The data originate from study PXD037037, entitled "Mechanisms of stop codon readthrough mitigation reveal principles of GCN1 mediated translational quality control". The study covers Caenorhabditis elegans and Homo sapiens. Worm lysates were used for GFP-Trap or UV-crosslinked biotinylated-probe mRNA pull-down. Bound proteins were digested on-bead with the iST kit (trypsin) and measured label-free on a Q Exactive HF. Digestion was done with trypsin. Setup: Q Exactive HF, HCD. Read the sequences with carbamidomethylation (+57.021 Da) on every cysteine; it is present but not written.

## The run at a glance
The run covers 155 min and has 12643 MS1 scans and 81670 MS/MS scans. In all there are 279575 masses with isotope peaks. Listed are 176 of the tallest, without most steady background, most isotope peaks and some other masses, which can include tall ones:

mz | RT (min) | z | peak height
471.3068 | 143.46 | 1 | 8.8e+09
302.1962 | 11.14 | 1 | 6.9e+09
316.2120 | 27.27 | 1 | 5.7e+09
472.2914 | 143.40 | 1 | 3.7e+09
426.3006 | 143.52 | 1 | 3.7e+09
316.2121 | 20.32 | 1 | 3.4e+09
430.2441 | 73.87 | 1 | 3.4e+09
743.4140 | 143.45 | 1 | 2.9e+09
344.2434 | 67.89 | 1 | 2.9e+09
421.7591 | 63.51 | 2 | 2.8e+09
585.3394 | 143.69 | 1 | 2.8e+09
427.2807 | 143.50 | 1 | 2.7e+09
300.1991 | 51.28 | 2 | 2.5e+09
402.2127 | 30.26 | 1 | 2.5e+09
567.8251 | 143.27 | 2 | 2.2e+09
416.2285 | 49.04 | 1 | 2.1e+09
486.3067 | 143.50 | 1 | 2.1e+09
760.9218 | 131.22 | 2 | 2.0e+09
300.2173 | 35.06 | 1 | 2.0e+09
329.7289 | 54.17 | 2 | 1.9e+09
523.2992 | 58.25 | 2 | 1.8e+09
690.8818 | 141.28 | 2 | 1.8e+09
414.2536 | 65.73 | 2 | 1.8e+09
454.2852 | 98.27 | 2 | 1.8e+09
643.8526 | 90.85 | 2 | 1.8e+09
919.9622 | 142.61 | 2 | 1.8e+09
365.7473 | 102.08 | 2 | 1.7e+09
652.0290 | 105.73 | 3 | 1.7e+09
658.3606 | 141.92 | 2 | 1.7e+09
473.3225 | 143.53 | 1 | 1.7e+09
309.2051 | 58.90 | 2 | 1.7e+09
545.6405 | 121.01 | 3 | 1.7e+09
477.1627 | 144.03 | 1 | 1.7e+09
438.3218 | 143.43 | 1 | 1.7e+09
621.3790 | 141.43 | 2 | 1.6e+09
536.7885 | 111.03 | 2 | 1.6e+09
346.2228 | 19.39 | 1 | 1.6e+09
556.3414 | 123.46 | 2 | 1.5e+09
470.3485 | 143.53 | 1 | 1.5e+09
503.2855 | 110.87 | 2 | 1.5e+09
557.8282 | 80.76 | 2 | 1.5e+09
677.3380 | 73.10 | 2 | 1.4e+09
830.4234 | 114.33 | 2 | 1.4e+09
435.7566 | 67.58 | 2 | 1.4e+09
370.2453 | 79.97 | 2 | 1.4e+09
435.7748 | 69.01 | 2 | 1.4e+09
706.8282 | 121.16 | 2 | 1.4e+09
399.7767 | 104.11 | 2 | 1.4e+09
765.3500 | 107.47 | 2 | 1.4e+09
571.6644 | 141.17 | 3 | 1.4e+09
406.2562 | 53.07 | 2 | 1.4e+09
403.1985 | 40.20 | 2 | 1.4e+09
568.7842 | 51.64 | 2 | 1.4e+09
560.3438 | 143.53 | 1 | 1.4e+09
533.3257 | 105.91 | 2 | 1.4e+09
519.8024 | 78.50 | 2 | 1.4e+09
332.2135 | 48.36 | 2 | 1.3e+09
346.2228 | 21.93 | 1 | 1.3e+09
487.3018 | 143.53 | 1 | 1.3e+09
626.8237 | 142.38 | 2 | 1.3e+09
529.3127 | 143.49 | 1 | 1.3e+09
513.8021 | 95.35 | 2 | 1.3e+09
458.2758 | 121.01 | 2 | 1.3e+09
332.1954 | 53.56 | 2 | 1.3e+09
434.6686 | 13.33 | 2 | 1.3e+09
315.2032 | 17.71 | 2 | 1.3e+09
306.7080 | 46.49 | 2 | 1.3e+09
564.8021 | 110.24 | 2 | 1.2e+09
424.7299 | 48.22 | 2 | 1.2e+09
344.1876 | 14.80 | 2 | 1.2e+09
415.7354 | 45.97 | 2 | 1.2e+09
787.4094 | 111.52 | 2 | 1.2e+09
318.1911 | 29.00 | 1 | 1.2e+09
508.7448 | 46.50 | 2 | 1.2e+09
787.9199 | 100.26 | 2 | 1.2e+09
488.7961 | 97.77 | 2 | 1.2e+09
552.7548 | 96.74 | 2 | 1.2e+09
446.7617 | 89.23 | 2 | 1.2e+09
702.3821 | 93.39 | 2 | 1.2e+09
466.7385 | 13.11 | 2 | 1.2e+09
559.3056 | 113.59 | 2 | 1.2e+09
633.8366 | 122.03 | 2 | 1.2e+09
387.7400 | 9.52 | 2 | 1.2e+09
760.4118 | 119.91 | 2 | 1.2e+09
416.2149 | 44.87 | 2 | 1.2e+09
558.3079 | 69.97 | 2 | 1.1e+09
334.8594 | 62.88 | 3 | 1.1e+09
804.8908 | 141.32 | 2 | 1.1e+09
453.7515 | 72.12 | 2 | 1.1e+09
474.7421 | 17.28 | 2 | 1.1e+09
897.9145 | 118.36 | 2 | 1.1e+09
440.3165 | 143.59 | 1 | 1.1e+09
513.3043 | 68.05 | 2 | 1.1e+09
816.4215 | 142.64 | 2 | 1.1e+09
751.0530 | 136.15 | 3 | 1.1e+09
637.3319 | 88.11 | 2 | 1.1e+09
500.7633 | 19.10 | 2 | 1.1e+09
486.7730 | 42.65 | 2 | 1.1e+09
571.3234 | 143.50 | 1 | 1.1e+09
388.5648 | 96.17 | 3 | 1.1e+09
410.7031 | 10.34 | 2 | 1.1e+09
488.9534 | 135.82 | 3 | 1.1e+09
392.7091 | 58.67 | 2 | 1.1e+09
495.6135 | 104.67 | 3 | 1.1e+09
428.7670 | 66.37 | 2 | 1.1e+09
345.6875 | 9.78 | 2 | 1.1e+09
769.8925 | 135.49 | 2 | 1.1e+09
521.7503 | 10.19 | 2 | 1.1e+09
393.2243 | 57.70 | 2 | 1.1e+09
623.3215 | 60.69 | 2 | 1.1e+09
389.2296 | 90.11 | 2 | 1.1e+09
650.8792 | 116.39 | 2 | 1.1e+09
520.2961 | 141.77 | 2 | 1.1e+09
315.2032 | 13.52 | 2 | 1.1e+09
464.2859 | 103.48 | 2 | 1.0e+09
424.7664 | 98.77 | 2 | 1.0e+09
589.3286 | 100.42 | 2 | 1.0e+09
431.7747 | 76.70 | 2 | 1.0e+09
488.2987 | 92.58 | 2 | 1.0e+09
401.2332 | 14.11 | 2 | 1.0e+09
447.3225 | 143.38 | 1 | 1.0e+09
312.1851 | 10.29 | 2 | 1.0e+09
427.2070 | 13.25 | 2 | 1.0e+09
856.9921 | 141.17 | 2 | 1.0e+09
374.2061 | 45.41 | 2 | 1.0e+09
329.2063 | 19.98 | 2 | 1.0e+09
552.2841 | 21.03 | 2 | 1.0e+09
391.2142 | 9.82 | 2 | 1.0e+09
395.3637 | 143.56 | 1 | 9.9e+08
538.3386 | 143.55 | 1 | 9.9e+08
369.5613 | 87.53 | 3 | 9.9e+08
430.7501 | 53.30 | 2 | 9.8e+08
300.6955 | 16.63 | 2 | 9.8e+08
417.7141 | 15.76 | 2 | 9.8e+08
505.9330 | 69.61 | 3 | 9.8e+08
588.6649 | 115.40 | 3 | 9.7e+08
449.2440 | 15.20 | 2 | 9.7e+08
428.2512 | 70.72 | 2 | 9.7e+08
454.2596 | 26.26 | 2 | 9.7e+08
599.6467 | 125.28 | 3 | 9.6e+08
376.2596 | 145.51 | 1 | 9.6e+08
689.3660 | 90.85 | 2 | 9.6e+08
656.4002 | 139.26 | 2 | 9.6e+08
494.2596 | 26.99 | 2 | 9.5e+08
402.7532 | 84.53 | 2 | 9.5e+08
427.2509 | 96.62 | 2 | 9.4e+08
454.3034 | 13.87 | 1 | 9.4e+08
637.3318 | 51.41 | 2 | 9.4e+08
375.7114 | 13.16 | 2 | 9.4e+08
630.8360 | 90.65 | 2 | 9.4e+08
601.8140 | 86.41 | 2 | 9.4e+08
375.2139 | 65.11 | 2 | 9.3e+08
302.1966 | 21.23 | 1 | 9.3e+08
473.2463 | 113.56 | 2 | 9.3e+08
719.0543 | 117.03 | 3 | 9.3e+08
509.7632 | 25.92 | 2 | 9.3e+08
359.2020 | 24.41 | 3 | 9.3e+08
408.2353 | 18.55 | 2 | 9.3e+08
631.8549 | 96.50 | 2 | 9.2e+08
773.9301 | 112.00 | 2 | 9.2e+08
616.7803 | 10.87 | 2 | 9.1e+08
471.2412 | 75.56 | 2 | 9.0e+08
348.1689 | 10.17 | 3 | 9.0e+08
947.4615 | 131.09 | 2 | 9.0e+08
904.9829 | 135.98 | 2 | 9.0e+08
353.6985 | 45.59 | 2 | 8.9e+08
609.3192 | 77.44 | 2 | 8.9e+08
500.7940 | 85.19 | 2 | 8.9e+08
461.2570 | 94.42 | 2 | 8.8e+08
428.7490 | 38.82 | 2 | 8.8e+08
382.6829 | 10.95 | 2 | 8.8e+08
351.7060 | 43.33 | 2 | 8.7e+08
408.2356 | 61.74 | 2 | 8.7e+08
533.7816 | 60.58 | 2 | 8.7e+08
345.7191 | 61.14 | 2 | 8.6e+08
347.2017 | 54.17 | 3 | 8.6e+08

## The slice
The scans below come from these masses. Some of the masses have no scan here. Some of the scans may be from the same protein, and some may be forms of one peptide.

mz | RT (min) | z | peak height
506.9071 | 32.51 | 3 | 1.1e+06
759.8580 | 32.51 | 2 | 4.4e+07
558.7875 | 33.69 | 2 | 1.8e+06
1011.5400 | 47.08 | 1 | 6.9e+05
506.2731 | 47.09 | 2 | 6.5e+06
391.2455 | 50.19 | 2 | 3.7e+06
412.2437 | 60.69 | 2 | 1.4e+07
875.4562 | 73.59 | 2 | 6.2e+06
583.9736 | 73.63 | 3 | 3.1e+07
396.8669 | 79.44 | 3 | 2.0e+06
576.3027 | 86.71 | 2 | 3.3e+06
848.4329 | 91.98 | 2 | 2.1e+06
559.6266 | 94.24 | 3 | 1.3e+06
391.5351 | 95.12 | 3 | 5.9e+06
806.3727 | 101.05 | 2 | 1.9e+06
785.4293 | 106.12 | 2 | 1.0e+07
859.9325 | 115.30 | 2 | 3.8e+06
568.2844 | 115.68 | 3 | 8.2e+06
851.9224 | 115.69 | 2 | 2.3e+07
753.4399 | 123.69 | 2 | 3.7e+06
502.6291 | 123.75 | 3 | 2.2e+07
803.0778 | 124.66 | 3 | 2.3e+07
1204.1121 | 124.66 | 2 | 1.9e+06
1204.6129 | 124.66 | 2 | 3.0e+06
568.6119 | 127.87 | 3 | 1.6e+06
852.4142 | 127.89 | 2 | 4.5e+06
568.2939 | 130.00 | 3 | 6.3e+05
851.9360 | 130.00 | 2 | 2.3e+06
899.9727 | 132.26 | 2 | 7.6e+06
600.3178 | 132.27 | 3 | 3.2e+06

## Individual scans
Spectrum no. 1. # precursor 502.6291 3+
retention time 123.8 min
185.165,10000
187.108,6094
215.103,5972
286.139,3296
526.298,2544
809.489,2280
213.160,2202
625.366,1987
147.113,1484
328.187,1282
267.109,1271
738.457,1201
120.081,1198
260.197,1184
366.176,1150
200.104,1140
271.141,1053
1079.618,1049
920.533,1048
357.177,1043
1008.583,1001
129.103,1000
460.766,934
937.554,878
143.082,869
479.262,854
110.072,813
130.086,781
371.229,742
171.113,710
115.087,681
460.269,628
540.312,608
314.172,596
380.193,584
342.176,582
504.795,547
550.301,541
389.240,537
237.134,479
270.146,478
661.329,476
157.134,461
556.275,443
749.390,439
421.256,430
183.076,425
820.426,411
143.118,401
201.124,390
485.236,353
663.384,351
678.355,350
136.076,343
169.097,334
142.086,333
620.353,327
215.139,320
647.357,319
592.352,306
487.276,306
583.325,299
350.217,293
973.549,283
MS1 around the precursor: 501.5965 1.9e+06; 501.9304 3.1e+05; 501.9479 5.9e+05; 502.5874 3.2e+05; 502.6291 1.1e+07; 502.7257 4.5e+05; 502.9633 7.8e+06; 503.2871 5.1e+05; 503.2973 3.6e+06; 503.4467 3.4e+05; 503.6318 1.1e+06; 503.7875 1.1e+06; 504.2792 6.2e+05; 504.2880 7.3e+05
Best candidate: LVDVAAQAIVHELK - confident
Peak assignments: 147.11 is y1 | 260.20 is y2 | 389.24 is y3 | 526.30 is y4 | 625.37 is y5 | 738.46 is y6 | 809.49 is y7 | 937.55 is y8 | 1008.58 is y9 | 504.80 is y9++ | 1079.62 is y10 | 540.31 is y10++ | 647.36 is y12++ | 213.16 is b2 | 328.19 is b3 | 129.10 is y1-H2O | 130.09 is y1-NH3 | 371.23 is y3-H2O | 460.27 is y8-H2O++ | 460.77 is y8-NH3++ | 185.17 is a2 | 115.09 is internal-AA-CO | 143.08 is internal-AA | 143.12 is internal-VA-CO | 171.11 is internal-VA | 187.11 is internal-VD-CO | 200.10 is internal-AQ | 215.10 is internal-VD | 237.13 is internal-VH | 267.11 is internal-HE | 271.14 is internal-AAQ | 286.14 is internal-DVA | 314.17 is internal-VDV | 342.18 is internal-AAQA | 350.22 is internal-IVH | 357.18 is internal-DVAA | 366.18 is internal-VHE | 380.19 is internal-HEL | 421.26 is internal-AIVH | 479.26 is internal-IVHE | 110.07 is imm(H)

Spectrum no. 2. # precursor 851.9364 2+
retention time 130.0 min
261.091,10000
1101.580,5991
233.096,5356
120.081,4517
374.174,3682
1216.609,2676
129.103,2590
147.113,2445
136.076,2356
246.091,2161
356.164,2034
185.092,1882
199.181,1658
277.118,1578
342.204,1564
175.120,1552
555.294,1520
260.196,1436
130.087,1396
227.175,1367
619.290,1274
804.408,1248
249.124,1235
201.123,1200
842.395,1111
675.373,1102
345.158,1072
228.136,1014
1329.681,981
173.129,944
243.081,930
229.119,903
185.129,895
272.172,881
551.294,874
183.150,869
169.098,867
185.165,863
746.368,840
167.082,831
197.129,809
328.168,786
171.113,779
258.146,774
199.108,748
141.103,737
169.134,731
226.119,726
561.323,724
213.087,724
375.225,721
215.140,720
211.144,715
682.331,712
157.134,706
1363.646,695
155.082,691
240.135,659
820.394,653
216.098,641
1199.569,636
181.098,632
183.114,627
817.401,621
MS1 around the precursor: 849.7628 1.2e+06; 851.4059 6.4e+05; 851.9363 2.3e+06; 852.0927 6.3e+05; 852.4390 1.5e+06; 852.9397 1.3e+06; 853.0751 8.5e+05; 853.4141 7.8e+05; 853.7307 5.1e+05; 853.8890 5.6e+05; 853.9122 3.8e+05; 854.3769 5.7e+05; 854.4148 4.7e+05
Best candidate: EMLIDPTVENSVDLK - confident
Peak assignments: 147.11 is y1 | 260.20 is y2 | 375.23 is y3 | 561.32 is y5 | 675.37 is y6 | 804.41 is y7 | 1101.58 is y10 | 551.29 is y10++ | 1216.61 is y11 | 1329.68 is y12 | 261.09 is b2 | 374.17 is b3 | 129.10 is y1-H2O | 130.09 is y1-NH3 | 1199.57 is y11-NH3 | 243.08 is b2-H2O | 356.16 is b3-H2O | 233.10 is a2 | 171.11 is internal-PT-CO | 173.13 is internal-TV-CO | 181.10 is internal-PT-H2O | 183.11 is internal-TV-H2O | 185.09 is internal-DP-CO | 199.11 is internal-PT | 199.18 is internal-LI-CO | 201.12 is internal-TV | 213.09 is internal-DP | 227.18 is internal-LI | 229.12 is internal-ID | 342.20 is internal-LID

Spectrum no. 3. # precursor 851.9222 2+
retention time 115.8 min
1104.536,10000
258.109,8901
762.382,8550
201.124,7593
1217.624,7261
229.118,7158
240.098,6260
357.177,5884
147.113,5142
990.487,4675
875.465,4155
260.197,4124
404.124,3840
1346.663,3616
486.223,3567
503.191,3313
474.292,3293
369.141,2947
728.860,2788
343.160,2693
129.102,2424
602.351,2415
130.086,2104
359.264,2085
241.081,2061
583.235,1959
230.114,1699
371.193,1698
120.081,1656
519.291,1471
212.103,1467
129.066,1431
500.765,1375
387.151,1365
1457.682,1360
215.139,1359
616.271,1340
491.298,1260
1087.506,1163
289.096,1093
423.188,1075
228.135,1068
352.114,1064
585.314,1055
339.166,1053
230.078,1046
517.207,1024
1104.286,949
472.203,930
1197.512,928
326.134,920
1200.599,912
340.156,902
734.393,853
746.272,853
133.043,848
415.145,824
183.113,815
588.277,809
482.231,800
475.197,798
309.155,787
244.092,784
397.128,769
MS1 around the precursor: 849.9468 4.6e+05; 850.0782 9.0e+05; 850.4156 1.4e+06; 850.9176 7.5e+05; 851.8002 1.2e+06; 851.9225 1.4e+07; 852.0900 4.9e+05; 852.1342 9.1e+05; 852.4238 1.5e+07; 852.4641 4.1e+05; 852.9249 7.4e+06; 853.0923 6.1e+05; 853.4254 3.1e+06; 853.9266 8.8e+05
Best candidate: VEQELNDICQDVLK - confident
Peak assignments: 147.11 is y1 | 260.20 is y2 | 359.26 is y3 | 474.29 is y4 | 602.35 is y5 | 762.38 is y6 | 875.47 is y7 | 990.49 is y8 | 1104.54 is y9 | 1217.62 is y10 | 1346.66 is y11 | 229.12 is b2 | 357.18 is b3 | 486.22 is b4 | 129.10 is y1-H2O | 130.09 is y1-NH3 | 1087.51 is y9-NH3 | 1200.60 is y10-NH3 | 1457.68 is y12-NH3 | 728.86 is y12-H2O++ | 339.17 is b3-H2O | 201.12 is a2 | 228.14 is internal-LN | 230.08 is internal-ND | 230.11 is internal-EQ-CO | 240.10 is internal-EQ-H2O | 244.09 is internal-QD | 258.11 is internal-EQ | 289.10 is internal-CQ | 343.16 is internal-LND | 369.14 is internal-EQE-H2O | 371.19 is internal-QEL | 387.15 is internal-EQE | 404.12 is internal-CQD | 472.20 is internal-ELND | 503.19 is internal-NDIC | 517.21 is internal-DICQ | 133.04 is imm(C(cam))

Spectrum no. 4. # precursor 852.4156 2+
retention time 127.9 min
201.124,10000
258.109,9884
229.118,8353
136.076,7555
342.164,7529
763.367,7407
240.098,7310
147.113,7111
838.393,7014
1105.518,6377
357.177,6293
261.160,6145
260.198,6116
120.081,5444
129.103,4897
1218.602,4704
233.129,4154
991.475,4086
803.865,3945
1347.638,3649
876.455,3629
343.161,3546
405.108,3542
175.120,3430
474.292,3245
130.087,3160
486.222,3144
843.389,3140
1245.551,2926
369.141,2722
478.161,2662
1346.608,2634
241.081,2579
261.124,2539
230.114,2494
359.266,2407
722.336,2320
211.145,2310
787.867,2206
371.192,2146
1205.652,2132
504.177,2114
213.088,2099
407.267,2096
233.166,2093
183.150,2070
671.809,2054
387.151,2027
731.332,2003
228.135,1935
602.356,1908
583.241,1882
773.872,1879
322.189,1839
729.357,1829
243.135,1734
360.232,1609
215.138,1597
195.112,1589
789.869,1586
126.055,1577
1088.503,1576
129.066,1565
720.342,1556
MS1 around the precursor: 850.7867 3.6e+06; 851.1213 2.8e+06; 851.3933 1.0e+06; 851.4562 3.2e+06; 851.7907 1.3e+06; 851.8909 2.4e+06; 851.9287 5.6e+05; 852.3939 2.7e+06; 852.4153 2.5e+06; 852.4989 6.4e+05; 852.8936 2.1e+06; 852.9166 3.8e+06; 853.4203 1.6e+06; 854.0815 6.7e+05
Relative to scan 3, the neutral mass is about 0.99 Da heavier. Shared peaks include that scan's b2, b3, b4, y1, y2, y3 and y4. Shifted by that mass: scan 3's y6 to 763.37, y7 to 876.46, y8 to 991.48, y9 to 1105.52, y10 to 1218.60.
Best candidate: VEQELNDICQ[Deamidated]DVLK - confident
Peak assignments: 147.11 is y1 | 260.20 is y2 | 359.27 is y3 | 474.29 is y4 | 763.37 is y6 | 876.46 is y7 | 991.48 is y8 | 1105.52 is y9 | 1218.60 is y10 | 1347.64 is y11 | 229.12 is b2 | 357.18 is b3 | 486.22 is b4 | 129.10 is y1-H2O | 130.09 is y1-NH3 | 1088.50 is y9-NH3 | 729.36 is y12-H2O++ | 201.12 is a2 | 343.16 is internal-LND | 369.14 is internal-EQE-H2O | 371.19 is internal-QEL | 387.15 is internal-EQE | 405.11 is internal-CQ[Deamidated]D | 504.18 is internal-CQ[Deamidated]DV

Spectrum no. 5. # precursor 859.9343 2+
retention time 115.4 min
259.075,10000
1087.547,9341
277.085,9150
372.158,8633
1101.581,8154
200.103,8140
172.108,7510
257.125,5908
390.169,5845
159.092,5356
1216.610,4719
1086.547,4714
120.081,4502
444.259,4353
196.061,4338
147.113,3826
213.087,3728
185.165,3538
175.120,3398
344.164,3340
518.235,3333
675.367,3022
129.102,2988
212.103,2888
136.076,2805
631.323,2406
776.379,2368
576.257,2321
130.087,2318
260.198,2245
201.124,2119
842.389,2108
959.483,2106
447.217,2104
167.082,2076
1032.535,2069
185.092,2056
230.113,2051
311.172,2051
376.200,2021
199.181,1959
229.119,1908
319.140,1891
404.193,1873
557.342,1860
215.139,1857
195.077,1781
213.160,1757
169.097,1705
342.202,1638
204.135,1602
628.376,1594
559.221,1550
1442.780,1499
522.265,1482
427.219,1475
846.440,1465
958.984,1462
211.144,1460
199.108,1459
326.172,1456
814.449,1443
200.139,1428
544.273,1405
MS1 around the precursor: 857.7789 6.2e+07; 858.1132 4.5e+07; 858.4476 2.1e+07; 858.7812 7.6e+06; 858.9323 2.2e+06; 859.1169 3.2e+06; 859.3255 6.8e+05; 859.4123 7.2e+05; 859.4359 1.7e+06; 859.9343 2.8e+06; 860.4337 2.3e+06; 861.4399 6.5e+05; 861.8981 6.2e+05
Against scan 2, this peptide measures about 16.00 Da heavier. Recurring here: scan 2's y1, y2, y6, y10 and y11. Moved by the same mass: scan 2's b2 to 277.09, b3 to 390.17.
Best candidate: EM[Oxidation]LIDPTVENSVDLK - confident
Peak assignments: 147.11 is y1 | 260.20 is y2 | 675.37 is y6 | 1101.58 is y10 | 1216.61 is y11 | 1442.78 is y13 | 277.09 is b2 | 390.17 is b3 | 129.10 is y1-H2O | 130.09 is y1-NH3 | 213.09 is b2-CH4SO | 259.08 is b2-H2O | 326.17 is b3-CH4SO | 372.16 is b3-H2O | 342.20 is internal-LID | 427.22 is internal-IDPT

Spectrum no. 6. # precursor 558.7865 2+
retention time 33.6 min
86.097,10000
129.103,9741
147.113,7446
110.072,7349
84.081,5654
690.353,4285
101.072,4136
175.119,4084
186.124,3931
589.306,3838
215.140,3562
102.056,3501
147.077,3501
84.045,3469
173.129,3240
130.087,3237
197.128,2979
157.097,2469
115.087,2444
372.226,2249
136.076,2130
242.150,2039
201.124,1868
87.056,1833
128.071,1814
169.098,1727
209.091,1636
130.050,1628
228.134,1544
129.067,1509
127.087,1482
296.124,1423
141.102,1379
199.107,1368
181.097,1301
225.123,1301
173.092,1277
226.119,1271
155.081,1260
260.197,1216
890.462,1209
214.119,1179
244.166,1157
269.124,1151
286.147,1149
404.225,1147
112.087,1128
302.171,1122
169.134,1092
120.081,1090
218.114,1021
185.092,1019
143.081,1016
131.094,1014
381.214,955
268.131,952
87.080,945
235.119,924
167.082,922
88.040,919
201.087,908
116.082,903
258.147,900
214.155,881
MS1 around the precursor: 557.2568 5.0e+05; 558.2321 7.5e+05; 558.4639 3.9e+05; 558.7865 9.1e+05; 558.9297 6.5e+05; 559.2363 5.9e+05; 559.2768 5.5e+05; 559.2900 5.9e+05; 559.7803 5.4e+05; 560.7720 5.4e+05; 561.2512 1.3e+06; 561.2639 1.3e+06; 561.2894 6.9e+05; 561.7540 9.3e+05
Best candidate: EPSLTGQSAAR - confident
Peak assignments: 175.12 is y1 | 404.23 is y4 | 589.31 is y6 | 690.35 is y7 | 890.46 is y9 | 209.09 is b2-H2O | 296.12 is b3-H2O | 102.06 is a1 | 199.11 is a2 | 302.17 is internal-SLT | 84.05 is imm(E-H2O) | 86.10 is imm(L/I) | 101.07 is imm(Q) | 112.09 is imm(R-NH3)

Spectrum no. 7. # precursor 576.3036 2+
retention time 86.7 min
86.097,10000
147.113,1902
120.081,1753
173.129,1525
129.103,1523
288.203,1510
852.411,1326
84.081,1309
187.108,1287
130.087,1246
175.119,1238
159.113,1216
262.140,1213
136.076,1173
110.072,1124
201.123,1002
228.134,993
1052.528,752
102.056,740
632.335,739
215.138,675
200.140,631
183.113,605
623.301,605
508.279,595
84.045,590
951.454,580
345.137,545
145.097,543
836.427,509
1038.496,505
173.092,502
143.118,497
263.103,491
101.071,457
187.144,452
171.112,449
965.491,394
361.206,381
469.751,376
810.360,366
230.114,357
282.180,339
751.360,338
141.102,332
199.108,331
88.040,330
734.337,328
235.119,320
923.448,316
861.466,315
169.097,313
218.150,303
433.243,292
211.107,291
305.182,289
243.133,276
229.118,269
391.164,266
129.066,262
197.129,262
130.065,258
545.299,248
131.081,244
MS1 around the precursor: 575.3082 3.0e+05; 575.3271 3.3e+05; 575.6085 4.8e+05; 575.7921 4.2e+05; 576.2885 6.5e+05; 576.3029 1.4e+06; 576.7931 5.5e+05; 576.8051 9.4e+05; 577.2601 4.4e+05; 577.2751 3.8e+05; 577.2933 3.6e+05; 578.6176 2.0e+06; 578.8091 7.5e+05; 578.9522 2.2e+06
Best candidate: VSITQDFVDK - confident
Peak assignments: 147.11 is y1 | 262.14 is y2 | 361.21 is y3 | 508.28 is y4 | 623.30 is y5 | 751.36 is y6 | 852.41 is y7 | 965.49 is y8 | 1052.53 is y9 | 187.11 is b2 | 129.10 is y1-H2O | 130.09 is y1-NH3 | 734.34 is y6-NH3 | 169.10 is b2-H2O | 282.18 is b3-H2O | 159.11 is a2 | 173.13 is internal-SI-CO | 183.11 is internal-SI-H2O | 187.14 is internal-IT-CO | 197.13 is internal-IT-H2O | 201.12 is internal-SI | 215.14 is internal-IT | 230.11 is internal-TQ | 263.10 is internal-DF | 391.16 is internal-QDF | 84.05 is imm(Q-NH3) | 84.08 is imm(K-NH3) | 86.10 is imm(L/I) | 88.04 is imm(D) | 101.07 is imm(Q) | 120.08 is imm(F)

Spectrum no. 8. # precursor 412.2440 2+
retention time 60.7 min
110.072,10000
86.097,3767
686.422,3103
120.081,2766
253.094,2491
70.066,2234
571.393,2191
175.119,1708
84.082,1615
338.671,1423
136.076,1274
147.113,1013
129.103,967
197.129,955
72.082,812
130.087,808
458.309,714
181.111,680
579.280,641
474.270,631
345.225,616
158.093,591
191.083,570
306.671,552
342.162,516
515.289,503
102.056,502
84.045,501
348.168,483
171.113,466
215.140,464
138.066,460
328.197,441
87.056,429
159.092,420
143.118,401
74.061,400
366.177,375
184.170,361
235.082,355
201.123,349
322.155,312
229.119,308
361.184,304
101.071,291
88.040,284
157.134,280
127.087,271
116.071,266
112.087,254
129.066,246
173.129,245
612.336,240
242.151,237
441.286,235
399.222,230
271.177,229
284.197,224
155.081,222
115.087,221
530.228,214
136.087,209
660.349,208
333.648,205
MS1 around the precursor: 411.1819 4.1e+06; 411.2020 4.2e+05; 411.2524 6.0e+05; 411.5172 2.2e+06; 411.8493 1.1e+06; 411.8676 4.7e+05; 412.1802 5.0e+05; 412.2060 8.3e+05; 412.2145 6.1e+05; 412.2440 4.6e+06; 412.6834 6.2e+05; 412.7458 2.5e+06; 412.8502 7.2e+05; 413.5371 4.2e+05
Best candidate: HDILGLR - confident
Peak assignments: 175.12 is y1 | 345.23 is y3 | 458.31 is y4 | 571.39 is y5 | 686.42 is y6 | 253.09 is b2 | 366.18 is b3 | 158.09 is y1-NH3 | 271.18 is y2-NH3 | 328.20 is y3-NH3 | 441.29 is y4-NH3 | 235.08 is b2-H2O | 348.17 is b3-H2O | 143.12 is internal-LG-CO | 171.11 is internal-LG | 201.12 is internal-DI-CO | 229.12 is internal-DI | 284.20 is internal-ILG | 399.22 is internal-DILG | 86.10 is imm(L/I) | 88.04 is imm(D) | 110.07 is imm(H) | 112.09 is imm(R-NH3)

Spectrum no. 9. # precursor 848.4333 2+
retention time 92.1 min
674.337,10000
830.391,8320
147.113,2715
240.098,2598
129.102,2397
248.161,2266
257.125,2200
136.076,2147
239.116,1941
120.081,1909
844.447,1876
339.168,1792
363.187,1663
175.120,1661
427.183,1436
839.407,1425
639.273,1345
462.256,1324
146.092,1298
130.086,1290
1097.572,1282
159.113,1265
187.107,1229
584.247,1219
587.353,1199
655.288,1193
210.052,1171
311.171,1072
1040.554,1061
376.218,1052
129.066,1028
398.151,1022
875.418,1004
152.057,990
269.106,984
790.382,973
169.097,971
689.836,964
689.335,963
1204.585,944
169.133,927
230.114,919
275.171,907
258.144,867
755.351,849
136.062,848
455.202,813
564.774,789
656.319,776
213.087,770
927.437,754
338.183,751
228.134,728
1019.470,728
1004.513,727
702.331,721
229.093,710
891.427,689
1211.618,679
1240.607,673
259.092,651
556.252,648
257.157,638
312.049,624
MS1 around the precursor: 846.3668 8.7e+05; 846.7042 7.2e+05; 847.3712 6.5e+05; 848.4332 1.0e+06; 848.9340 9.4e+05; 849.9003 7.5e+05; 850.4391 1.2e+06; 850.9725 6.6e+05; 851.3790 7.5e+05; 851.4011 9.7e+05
Best candidate: QQVENGPVGIPDVDTK - confident
Peak assignments: 147.11 is y1 | 248.16 is y2 | 363.19 is y3 | 462.26 is y4 | 674.34 is y6 | 844.45 is y8 | 1040.55 is y10 | 1097.57 is y11 | 1211.62 is y12 | 257.13 is b2 | 129.10 is y1-H2O | 130.09 is y1-NH3 | 656.32 is y6-H2O | 239.12 is b2-H2O | 240.10 is b2-NH3 | 338.18 is b3-H2O | 339.17 is b3-NH3 | 639.27 is b6-NH3 | 891.43 is b9-H2O | 1004.51 is b10-H2O | 213.09 is internal-PD | 228.13 is internal-QV | 311.17 is internal-GPVG | 427.18 is internal-PDVD

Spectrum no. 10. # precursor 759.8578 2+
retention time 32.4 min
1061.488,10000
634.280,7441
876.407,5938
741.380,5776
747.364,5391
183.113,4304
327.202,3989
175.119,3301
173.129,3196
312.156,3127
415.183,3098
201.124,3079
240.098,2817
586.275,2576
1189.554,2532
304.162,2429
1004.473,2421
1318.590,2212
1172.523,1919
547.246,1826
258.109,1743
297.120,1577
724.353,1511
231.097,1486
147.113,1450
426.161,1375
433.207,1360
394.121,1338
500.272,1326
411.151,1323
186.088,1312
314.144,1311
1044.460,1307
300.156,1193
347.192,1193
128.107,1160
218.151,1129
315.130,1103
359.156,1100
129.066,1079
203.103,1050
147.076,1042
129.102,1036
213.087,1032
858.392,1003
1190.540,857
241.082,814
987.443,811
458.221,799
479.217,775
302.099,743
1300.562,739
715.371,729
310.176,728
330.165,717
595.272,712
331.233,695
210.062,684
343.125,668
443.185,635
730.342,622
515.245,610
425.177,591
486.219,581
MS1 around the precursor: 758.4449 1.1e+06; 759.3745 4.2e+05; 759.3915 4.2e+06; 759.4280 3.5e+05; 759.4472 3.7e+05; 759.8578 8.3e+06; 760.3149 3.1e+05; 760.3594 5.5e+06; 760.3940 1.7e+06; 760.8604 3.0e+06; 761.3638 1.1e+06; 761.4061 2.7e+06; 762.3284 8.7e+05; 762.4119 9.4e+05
Best candidate: VTEQGQELSNEER - confident
Peak assignments: 175.12 is y1 | 304.16 is y2 | 433.21 is y3 | 547.25 is y4 | 634.28 is y5 | 747.36 is y6 | 876.41 is y7 | 1004.47 is y8 | 1061.49 is y9 | 1189.55 is y10 | 595.27 is y10++ | 1318.59 is y11 | 201.12 is b2 | 330.17 is b3 | 458.22 is b4 | 515.25 is b5 | 730.34 is y6-NH3 | 858.39 is y7-H2O | 987.44 is y8-NH3 | 1044.46 is y9-NH3 | 1172.52 is y10-NH3 | 586.28 is y10-H2O++ | 183.11 is b2-H2O | 312.16 is b3-H2O | 173.13 is a2 | 186.09 is internal-QG | 203.10 is internal-TE-CO | 213.09 is internal-TE-H2O | 231.10 is internal-TE | 240.10 is internal-EQ-H2O | 258.11 is internal-EQ | 297.12 is internal-EQG-H2O | 314.14 is internal-QGQ | 315.13 is internal-EQG | 359.16 is internal-TEQ | 443.19 is internal-EQGQ

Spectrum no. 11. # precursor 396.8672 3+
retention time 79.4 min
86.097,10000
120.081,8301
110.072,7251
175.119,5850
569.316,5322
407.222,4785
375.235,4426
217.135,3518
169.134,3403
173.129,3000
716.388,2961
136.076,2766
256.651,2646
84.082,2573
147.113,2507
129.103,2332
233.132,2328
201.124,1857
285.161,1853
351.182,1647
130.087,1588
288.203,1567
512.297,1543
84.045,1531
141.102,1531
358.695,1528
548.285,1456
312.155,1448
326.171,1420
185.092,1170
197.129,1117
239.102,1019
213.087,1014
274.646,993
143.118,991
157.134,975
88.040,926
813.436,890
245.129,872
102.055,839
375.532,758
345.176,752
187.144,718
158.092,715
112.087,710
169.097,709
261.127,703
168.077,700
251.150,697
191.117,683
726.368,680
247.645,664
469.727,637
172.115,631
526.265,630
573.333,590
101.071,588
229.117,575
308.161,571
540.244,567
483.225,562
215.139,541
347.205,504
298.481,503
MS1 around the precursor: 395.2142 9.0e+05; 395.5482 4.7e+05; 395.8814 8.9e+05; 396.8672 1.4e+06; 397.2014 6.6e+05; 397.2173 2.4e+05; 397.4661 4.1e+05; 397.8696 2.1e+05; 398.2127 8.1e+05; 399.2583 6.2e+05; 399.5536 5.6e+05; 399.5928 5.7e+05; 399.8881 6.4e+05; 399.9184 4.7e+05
Best candidate: M[Oxidation]LDPFGHSLR - confident
Peak assignments: 175.12 is y1 | 288.20 is y2 | 375.24 is y3 | 512.30 is y4 | 256.65 is y4++ | 569.32 is y5 | 285.16 is y5++ | 716.39 is y6 | 358.70 is y6++ | 813.44 is y7 | 407.22 is y7++ | 261.13 is b2 | 158.09 is y1-NH3 | 247.65 is y4-H2O++ | 197.13 is b2-CH4SO | 312.16 is b3-CH4SO | 233.13 is a2 | 375.53 is prec-CH4SO+++ | 173.13 is internal-SL-CO | 185.09 is internal-DP-CO | 201.12 is internal-SL | 213.09 is internal-DP | 217.14 is internal-PF-CO | 229.12 is internal-LD | 245.13 is internal-PF | 326.17 is internal-LDP | 86.10 is imm(L/I) | 88.04 is imm(D) | 110.07 is imm(H) | 112.09 is imm(R-NH3) | 120.08 is imm(F)

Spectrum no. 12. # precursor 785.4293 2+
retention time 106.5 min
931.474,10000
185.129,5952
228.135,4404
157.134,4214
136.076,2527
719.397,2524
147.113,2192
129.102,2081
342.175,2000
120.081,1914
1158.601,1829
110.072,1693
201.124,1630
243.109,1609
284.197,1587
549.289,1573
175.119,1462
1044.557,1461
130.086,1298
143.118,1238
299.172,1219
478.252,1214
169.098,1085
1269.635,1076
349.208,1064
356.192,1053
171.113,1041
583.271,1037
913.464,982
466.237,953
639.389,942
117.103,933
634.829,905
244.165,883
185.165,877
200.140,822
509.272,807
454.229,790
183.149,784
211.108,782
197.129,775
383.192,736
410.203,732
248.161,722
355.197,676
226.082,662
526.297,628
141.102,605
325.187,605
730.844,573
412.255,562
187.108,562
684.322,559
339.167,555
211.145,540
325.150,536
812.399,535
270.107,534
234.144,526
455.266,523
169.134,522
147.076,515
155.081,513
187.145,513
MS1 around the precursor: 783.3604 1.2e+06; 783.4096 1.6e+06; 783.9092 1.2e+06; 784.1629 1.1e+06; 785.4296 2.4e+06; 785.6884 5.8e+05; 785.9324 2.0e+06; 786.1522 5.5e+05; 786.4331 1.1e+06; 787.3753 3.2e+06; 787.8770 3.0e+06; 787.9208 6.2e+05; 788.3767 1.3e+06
Best candidate: AIVQNLPDGLAETTK - confident
Peak assignments: 147.11 is y1 | 248.16 is y2 | 349.21 is y3 | 478.25 is y4 | 549.29 is y5 | 719.40 is y7 | 931.47 is y9 | 466.24 is y9++ | 1044.56 is y10 | 1158.60 is y11 | 185.13 is b2 | 284.20 is b3 | 412.26 is b4 | 526.30 is b5 | 639.39 is b6 | 129.10 is y1-H2O | 130.09 is y1-NH3 | 913.46 is y9-H2O | 1269.64 is y12-NH3 | 634.83 is y12-H2O++ | 509.27 is b5-NH3 | 157.13 is a2 | 143.12 is internal-GL-CO | 171.11 is internal-GL | 183.15 is internal-LP-CO | 200.14 is internal-VQ-CO | 211.15 is internal-LP | 228.14 is internal-VQ | 243.11 is internal-QN | 270.11 is internal-PDG | 325.19 is internal-NLP | 342.18 is internal-VQN | 356.19 is internal-QNL | 383.19 is internal-LPDG | 454.23 is internal-PDGLA | 583.27 is internal-PDGLAE

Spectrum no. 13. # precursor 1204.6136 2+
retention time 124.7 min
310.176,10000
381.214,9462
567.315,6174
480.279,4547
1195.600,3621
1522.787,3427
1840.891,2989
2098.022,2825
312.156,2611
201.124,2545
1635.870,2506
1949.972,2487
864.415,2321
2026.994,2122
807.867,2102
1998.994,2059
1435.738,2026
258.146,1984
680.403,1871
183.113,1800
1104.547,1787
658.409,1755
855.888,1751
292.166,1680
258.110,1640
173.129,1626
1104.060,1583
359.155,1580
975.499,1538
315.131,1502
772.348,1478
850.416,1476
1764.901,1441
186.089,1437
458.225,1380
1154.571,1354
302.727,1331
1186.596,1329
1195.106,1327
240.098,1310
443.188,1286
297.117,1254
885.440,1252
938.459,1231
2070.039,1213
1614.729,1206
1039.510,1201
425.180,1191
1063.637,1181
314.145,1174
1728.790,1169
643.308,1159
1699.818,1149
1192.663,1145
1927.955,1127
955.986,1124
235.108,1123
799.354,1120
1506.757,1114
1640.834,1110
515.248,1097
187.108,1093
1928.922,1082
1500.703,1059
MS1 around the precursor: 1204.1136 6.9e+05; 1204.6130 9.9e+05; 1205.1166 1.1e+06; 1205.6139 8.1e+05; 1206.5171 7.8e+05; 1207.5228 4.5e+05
Best candidate: VTEQGQELSNEERNLLSVAYK via the M+1 peak - confident
Peak assignments: 310.18 is y2 | 381.21 is y3 | 480.28 is y4 | 567.32 is y5 | 680.40 is y6 | 1063.64 is y9 | 1192.66 is y10 | 1435.74 is y12 | 1522.79 is y13 | 1635.87 is y14 | 1764.90 is y15 | 1949.97 is y17 | 975.50 is y17++ | 1039.51 is y18++ | 1104.06 is y19++ | 1154.57 is y20++ | 201.12 is b2 | 458.23 is b4 | 515.25 is b5 | 643.31 is b6 | 772.35 is b7 | 885.44 is b8 | 1500.70 is b13 | 1614.73 is b14 | 807.87 is b14++ | 864.42 is b15++ | 1840.89 is b16 | 1927.96 is b17 | 2026.99 is b18 | 2098.02 is b19 | 292.17 is y2-H2O | 938.46 is y16-NH3++ | 183.11 is b2-H2O | 312.16 is b3-H2O | 799.35 is b14-NH3++ | 855.89 is b15-NH3++ | 173.13 is a2 | 2070.04 is a19 | 1195.11 is prec-H2O++ | 1195.60 is prec-NH3++ | 186.09 is internal-QG | 187.11 is internal-SV | 235.11 is internal-AY | 240.10 is internal-EQ-H2O | 258.11 is internal-EQ | 258.15 is internal-SVA | 297.12 is internal-EQG-H2O | 314.15 is internal-QGQ | 315.13 is internal-EQG | 359.16 is internal-TEQ | 443.19 is internal-EQGQ

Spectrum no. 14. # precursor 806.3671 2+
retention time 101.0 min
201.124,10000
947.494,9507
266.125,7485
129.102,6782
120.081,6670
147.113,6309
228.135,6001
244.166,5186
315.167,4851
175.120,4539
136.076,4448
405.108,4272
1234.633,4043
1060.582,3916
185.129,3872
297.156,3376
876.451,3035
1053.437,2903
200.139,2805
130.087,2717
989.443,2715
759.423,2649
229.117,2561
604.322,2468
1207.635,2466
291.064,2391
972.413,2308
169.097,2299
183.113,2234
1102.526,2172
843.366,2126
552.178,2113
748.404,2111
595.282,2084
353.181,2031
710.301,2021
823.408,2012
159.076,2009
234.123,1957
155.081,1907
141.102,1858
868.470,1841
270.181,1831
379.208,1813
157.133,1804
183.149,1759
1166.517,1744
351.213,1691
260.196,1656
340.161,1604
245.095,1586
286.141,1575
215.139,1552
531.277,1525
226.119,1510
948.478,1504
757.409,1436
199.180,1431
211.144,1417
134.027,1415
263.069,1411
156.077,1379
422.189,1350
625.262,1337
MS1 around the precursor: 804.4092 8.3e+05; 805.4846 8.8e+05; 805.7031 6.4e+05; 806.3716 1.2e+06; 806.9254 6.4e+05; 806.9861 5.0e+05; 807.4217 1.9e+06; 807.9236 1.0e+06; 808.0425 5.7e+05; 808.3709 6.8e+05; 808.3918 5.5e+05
Best candidate: LNSMIEDVDSM[Oxidation]VDK - confident
Peak assignments: 147.11 is y1 | 595.28 is y5 | 710.30 is y6 | 1053.44 is y9 | 1166.52 is y10 | 228.14 is b2 | 315.17 is b3 | 129.10 is y1-H2O | 130.09 is y1-NH3 | 531.28 is y5-CH4SO | 989.44 is y9-CH4SO | 1102.53 is y10-CH4SO | 297.16 is b3-H2O | 200.14 is a2

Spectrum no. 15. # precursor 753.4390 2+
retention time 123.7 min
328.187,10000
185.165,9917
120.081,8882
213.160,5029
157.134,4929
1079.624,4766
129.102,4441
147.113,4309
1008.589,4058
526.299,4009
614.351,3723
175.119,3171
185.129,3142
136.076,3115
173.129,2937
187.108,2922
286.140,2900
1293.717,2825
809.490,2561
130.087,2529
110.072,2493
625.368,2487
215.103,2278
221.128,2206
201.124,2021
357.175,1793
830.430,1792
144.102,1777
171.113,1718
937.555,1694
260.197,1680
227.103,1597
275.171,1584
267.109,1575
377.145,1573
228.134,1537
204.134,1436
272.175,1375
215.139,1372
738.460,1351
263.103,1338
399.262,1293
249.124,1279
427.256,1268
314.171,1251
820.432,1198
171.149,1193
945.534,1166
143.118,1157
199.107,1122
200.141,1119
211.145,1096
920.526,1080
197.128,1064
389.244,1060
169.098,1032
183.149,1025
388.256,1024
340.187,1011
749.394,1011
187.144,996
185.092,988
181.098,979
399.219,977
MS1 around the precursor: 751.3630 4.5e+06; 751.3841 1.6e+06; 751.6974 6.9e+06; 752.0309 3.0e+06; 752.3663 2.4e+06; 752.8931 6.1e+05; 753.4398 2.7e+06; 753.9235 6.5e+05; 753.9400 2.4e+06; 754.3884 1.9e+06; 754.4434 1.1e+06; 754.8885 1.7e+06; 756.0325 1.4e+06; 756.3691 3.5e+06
The same neutral mass as scan 1, at another charge and at about the same time. Shared peaks include scan 1's y3, y4, y5, y6, y7, y8, y9 and y10.
Best candidate: LVDVAAQAIVHELK - confident
Peak assignments: 147.11 is y1 | 260.20 is y2 | 389.24 is y3 | 526.30 is y4 | 625.37 is y5 | 738.46 is y6 | 809.49 is y7 | 937.56 is y8 | 1008.59 is y9 | 1079.62 is y10 | 1293.72 is y12 | 213.16 is b2 | 328.19 is b3 | 427.26 is b4 | 129.10 is y1-H2O | 130.09 is y1-NH3 | 920.53 is y8-NH3 | 185.17 is a2 | 399.26 is a4 | 143.12 is internal-VA-CO | 171.11 is internal-VA | 187.11 is internal-VD-CO | 215.10 is internal-VD | 267.11 is internal-HE | 286.14 is internal-DVA | 314.17 is internal-VDV | 357.18 is internal-DVAA | 110.07 is imm(H)
Apparently also in the isolation window: AIFDNITDPELAGK [z=2] - 185.13 is b2 | 204.13 is y2 | 275.17 is y3 | 388.26 is y4 | 614.35 is y6 | 830.43 is y8

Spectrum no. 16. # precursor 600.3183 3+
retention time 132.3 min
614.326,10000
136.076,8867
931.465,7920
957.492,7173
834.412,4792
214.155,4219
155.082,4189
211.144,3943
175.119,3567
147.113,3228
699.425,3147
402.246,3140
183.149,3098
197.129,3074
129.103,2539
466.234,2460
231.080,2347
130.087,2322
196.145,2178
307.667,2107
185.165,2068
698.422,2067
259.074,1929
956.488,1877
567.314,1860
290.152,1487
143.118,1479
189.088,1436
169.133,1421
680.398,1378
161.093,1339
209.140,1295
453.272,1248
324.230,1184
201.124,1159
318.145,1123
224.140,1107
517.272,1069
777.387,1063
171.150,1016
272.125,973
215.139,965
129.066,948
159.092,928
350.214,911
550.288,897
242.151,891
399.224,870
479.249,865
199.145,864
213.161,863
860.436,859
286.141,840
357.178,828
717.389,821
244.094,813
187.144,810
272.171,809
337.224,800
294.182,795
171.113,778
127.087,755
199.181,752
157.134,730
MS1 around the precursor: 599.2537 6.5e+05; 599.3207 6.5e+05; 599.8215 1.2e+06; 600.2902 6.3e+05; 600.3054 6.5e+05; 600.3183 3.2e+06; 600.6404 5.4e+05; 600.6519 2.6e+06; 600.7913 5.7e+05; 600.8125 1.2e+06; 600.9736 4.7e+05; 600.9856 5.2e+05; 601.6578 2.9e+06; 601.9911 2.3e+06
Best candidate: TSPLIENLPGYPDNIR - confident
Peak assignments: 175.12 is y1 | 402.25 is y3 | 517.27 is y4 | 614.33 is y5 | 307.67 is y5++ | 777.39 is y6 | 834.41 is y7 | 931.47 is y8 | 466.23 is y8++ | 189.09 is b2 | 286.14 is b3 | 399.22 is b4 | 161.09 is a2 | 318.15 is internal-PGY | 324.23 is internal-PLI | 357.18 is internal-IEN | 453.27 is internal-PLIE | 567.31 is internal-PLIEN | 680.40 is internal-PLIENL | 136.08 is imm(Y)

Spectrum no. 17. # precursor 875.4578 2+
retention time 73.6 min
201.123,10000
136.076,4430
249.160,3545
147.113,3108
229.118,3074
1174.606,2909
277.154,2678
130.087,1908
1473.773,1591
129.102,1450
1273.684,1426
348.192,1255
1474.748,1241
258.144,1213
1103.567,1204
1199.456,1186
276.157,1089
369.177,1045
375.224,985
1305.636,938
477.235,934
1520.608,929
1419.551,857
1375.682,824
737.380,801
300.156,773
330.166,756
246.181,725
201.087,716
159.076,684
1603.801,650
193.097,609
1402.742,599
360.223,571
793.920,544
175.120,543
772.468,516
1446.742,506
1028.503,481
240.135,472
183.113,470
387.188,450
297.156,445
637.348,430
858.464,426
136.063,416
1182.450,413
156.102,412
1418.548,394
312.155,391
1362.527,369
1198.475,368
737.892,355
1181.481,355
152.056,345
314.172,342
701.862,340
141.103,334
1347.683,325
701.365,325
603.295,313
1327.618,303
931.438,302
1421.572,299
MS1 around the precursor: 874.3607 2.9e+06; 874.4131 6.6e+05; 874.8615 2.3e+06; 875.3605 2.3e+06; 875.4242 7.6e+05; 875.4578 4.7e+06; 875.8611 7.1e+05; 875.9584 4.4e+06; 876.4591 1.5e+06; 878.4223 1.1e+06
Best candidate: YLAEVASEDRAAVVEK - confident
Peak assignments: 147.11 is y1 | 276.16 is y2 | 375.22 is y3 | 772.47 is y7 | 1103.57 is y10 | 1174.61 is y11 | 1273.68 is y12 | 637.35 is y12++ | 1402.74 is y13 | 701.86 is y13++ | 1473.77 is y14 | 737.38 is y14++ | 793.92 is y15++ | 277.15 is b2 | 348.19 is b3 | 477.24 is b4 | 603.30 is b11++ | 1375.68 is b13 | 1474.75 is b14 | 737.89 is b14++ | 1603.80 is b15 | 129.10 is y1-H2O | 130.09 is y1-NH3 | 258.14 is y2-H2O | 249.16 is a2 | 1347.68 is a13 | 159.08 is internal-AS | 201.09 is internal-AE | 201.12 is internal-EV-CO | 229.12 is internal-EV | 300.16 is internal-AEV | 314.17 is internal-LAE | 387.19 is internal-EVAS | 136.08 is imm(Y)

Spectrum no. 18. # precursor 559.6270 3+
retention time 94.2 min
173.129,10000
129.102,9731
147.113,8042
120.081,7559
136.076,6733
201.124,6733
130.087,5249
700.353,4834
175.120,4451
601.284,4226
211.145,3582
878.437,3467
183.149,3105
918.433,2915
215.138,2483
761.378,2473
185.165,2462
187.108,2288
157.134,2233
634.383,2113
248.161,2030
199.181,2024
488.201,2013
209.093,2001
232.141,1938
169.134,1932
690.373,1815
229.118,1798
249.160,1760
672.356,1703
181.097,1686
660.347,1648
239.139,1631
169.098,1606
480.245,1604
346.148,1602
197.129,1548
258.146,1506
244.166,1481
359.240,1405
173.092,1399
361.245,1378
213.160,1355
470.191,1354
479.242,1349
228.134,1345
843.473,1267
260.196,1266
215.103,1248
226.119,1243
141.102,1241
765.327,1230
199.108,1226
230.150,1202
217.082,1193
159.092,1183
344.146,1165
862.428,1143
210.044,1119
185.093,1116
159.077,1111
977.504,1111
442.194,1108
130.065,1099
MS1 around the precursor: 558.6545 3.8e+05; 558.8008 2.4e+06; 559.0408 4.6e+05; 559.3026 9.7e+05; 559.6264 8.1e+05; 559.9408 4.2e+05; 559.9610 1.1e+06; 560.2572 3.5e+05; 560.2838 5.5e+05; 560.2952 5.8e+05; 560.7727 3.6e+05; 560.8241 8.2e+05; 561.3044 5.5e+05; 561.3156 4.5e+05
Best candidate: KEDDLVVDETTALTK - confident
Peak assignments: 147.11 is y1 | 248.16 is y2 | 361.25 is y3 | 634.38 is y6 | 258.15 is b2 | 488.20 is b4 | 601.28 is b5 | 700.35 is b6 | 129.10 is y1-H2O | 130.09 is y1-NH3 | 470.19 is b4-H2O | 230.15 is a2 | 672.36 is a6 | 344.15 is internal-DDL

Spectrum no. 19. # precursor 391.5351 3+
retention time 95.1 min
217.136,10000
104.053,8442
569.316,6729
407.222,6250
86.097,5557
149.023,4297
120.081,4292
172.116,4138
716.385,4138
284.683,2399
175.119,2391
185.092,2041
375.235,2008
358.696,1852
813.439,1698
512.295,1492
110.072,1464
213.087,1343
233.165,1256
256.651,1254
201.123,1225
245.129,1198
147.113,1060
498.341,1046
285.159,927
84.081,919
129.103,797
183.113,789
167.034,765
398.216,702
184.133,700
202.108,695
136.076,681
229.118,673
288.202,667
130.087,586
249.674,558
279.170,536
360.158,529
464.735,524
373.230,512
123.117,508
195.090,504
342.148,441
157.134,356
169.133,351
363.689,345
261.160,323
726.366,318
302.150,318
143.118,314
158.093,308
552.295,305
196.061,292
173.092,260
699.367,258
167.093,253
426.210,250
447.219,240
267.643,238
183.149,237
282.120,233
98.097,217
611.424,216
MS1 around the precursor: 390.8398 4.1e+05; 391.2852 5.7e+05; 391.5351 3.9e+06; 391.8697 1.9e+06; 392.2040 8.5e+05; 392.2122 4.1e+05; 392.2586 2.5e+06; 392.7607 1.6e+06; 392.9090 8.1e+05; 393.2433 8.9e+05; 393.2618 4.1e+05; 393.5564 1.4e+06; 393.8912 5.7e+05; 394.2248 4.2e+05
Relative to scan 11, this peptide measures about 16.00 Da lighter. Shared peaks include scan 11's y4, y4++, y5, y5++, y6, y6++, y7 and y7++. Moved by the same mass: that scan's b2 to 245.13.
Best candidate: MLDPFGHSLR - confident
Peak assignments: 175.12 is y1 | 288.20 is y2 | 375.24 is y3 | 512.30 is y4 | 256.65 is y4++ | 569.32 is y5 | 285.16 is y5++ | 716.39 is y6 | 358.70 is y6++ | 813.44 is y7 | 407.22 is y7++ | 464.74 is y8++ | 245.13 is b2 | 360.16 is b3 | 158.09 is y1-NH3 | 552.30 is y5-NH3 | 398.22 is y7-H2O++ | 342.15 is b3-H2O | 217.14 is a2 | 167.09 is internal-GH-CO | 183.11 is internal-SL-H2O | 185.09 is internal-DP-CO | 195.09 is internal-GH | 201.12 is internal-SL | 213.09 is internal-DP | 229.12 is internal-LD | 282.12 is internal-GHS | 302.15 is internal-PFG | 86.10 is imm(L/I) | 104.05 is imm(M) | 110.07 is imm(H) | 120.08 is imm(F)

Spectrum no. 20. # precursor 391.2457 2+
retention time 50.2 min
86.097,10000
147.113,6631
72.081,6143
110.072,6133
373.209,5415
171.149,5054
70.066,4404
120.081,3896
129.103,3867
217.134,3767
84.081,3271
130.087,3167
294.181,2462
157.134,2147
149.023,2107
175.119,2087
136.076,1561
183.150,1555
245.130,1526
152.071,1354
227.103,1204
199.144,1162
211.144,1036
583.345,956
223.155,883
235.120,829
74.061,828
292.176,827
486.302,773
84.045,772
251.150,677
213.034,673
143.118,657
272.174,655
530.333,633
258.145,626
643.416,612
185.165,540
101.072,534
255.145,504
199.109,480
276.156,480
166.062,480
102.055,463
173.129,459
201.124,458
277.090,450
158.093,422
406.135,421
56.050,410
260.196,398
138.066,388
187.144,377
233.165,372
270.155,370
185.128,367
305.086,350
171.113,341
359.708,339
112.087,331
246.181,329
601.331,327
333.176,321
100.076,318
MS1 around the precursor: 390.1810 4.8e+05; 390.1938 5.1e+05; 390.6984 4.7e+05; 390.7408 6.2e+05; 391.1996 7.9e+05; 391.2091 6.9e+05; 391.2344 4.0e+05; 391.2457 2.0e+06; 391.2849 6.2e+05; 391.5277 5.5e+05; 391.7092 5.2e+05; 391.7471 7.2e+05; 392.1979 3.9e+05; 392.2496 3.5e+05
Best candidate: VVPLPEK - likely
Peak assignments: 147.11 is y1 | 276.16 is y2 | 373.21 is y3 | 583.35 is y5 | 292.18 is y5++ | 199.14 is b2 | 129.10 is y1-H2O | 130.09 is y1-NH3 | 258.15 is y2-H2O | 171.15 is a2 | 183.15 is internal-PL-CO | 199.11 is internal-PE-CO | 211.14 is internal-PL | 227.10 is internal-PE | 70.07 is imm(P) | 72.08 is imm(V) | 84.05 is imm(E-H2O) | 84.08 is imm(K-NH3) | 86.10 is imm(L/I) | 102.06 is imm(E)

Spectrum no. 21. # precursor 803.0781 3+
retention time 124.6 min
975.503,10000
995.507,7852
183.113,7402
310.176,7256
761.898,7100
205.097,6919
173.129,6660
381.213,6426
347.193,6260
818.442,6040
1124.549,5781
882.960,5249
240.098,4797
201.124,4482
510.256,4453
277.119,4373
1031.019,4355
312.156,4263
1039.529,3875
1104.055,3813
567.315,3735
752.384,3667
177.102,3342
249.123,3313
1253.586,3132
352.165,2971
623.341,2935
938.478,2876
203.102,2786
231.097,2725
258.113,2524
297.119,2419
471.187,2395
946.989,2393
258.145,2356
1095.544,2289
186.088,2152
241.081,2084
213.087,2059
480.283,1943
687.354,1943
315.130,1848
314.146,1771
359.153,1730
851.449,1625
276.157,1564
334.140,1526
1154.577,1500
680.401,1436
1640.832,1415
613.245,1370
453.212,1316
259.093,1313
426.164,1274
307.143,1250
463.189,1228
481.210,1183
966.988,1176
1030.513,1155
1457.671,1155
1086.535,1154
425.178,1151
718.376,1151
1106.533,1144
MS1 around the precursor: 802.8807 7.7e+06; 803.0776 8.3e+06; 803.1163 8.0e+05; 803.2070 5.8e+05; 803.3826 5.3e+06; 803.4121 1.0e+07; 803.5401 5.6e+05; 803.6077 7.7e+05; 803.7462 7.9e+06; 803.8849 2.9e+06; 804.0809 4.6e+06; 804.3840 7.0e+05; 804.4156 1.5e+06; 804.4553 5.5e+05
Best candidate: VTEQGQELSNEERNLLSVAYK - confident
Peak assignments: 310.18 is y2 | 381.21 is y3 | 480.28 is y4 | 567.32 is y5 | 680.40 is y6 | 718.38 is y12++ | 761.90 is y13++ | 818.44 is y14++ | 882.96 is y15++ | 946.99 is y16++ | 975.50 is y17++ | 1039.53 is y18++ | 1104.06 is y19++ | 1154.58 is y20++ | 201.12 is b2 | 938.48 is y16-NH3++ | 966.99 is y17-NH3++ | 1031.02 is y18-NH3++ | 1095.54 is y19-NH3++ | 183.11 is b2-H2O | 312.16 is b3-H2O | 173.13 is a2 | 186.09 is internal-QG | 203.10 is internal-TE-CO | 213.09 is internal-TE-H2O | 231.10 is internal-TE | 241.08 is internal-EE-H2O | 258.15 is internal-SVA | 259.09 is internal-EE | 297.12 is internal-EQG-H2O | 314.15 is internal-QGQ | 315.13 is internal-EQG
Apparently also in the isolation window: FGFEEGSVELYAEK [z=2] - 205.10 is b2 | 276.16 is y2 | 347.19 is y3 | 352.17 is b3 | 481.21 is b4 | 510.26 is y4 | 623.34 is y5 | 752.38 is y6 | 851.45 is y7 | 995.51 is y9 | 1124.55 is y10 | 1253.59 is y11

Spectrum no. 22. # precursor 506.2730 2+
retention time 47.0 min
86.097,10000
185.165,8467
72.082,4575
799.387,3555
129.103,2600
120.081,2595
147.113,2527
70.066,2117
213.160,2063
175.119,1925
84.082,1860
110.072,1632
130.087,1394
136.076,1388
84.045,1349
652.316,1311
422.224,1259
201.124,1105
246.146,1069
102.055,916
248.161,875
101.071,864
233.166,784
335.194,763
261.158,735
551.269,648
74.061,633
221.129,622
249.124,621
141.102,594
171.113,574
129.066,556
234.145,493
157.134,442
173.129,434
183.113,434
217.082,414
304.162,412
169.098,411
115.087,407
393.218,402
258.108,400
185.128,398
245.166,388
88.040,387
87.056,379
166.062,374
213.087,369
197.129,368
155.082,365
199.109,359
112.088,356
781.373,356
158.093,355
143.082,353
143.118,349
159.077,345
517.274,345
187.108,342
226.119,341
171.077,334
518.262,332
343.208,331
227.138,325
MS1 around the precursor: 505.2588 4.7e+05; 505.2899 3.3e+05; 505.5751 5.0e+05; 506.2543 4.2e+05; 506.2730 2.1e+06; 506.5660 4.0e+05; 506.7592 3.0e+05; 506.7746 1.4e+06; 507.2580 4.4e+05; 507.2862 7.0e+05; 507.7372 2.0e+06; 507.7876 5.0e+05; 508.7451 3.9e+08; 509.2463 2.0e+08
Best candidate: VIFTESSTK - confident
Peak assignments: 147.11 is y1 | 248.16 is y2 | 335.19 is y3 | 422.22 is y4 | 551.27 is y5 | 652.32 is y6 | 799.39 is y7 | 213.16 is b2 | 129.10 is y1-H2O | 130.09 is y1-NH3 | 781.37 is y7-H2O | 185.17 is a2 | 217.08 is internal-ES | 221.13 is internal-FT-CO | 233.17 is internal-IF-CO | 249.12 is internal-FT | 261.16 is internal-IF | 72.08 is imm(V) | 74.06 is imm(T) | 84.05 is imm(E-H2O) | 84.08 is imm(K-NH3) | 86.10 is imm(L/I) | 102.06 is imm(E) | 120.08 is imm(F)

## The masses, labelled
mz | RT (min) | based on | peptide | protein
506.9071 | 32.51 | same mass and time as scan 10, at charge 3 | VTEQGQELSNEER | par-5
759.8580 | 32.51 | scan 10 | VTEQGQELSNEER | par-5
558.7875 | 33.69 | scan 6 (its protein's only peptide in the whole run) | EPSLTGQSAAR | mca-3 (rests on one peptide)
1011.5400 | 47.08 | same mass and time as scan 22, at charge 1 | VIFTESSTK | Strictosidine synthase conserved region domain-containing protein (Q22437)
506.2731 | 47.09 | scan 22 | VIFTESSTK | Strictosidine synthase conserved region domain-containing protein (Q22437)
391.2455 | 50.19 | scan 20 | VVPLPEK (uncertain) | Strictosidine synthase conserved region domain-containing protein (Q22437), if the peptide is right
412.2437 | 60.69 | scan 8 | HDILGLR | letm-1
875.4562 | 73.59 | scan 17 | YLAEVASEDRAAVVEK | par-5
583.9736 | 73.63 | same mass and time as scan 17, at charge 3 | YLAEVASEDRAAVVEK | par-5
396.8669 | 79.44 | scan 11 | M[Oxidation]LDPFGHSLR | rod-1
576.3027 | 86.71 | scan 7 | VSITQDFVDK | rod-1
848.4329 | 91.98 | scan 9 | QQVENGPVGIPDVDTK | letm-1
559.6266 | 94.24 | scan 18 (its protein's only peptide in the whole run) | KEDDLVVDETTALTK | zipt-2.4 (rests on one peptide)
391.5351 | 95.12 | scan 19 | MLDPFGHSLR | rod-1
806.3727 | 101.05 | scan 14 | LNSMIEDVDSM[Oxidation]VDK | letm-1
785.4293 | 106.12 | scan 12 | AIVQNLPDGLAETTK | letm-1
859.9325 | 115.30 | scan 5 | EM[Oxidation]LIDPTVENSVDLK | letm-1
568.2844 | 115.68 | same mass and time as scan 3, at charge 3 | VEQELNDICQDVLK | par-5
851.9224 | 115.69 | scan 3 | VEQELNDICQDVLK | par-5
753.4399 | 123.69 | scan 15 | LVDVAAQAIVHELK | letm-1
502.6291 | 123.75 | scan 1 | LVDVAAQAIVHELK | letm-1
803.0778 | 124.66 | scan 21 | VTEQGQELSNEERNLLSVAYK | par-5
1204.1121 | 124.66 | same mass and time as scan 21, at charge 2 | VTEQGQELSNEERNLLSVAYK | par-5
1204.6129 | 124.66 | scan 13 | VTEQGQELSNEERNLLSVAYK via the M+1 peak | par-5
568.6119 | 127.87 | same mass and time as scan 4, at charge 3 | VEQELNDICQ[Deamidated]DVLK | par-5
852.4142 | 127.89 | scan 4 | VEQELNDICQ[Deamidated]DVLK | par-5
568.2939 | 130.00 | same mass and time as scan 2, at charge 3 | EMLIDPTVENSVDLK | letm-1
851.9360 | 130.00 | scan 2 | EMLIDPTVENSVDLK | letm-1
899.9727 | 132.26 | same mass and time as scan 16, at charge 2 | TSPLIENLPGYPDNIR | Strictosidine synthase conserved region domain-containing protein (Q22437)
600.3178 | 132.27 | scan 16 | TSPLIENLPGYPDNIR | Strictosidine synthase conserved region domain-containing protein (Q22437)

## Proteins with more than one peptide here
- Scans 1, 2, 5, 8, 9, 12, 14 and 15: 6 peptides of Mitochondrial proton/calcium exchanger protein (letm-1, Q9XVM0). These scans cover residues 376-390, 452-465, 523-529, 562-575, 585-599 and 742-757 of its 784 residues.
- Scans 3, 4, 10, 13, 17 and 21: 4 peptides of 14-3-3-like protein 1 (par-5, P41932). These scans cover residues 31-51, 88-101 and 130-145 of its 248 residues.
- Scans 7, 11 and 19: 2 peptides of Kinetochore-associated protein rod-1 (rod-1, Q20849). These scans cover residues 1398-1407 and 1582-1591 of its 2049 residues.
- Scans 16 and 22: 2 peptides of Strictosidine synthase conserved region domain-containing protein (CELE_T12G3.4, Q22437). These scans cover residues 234-242 and 327-342 of its 447 residues. Scan 20 may belong here too.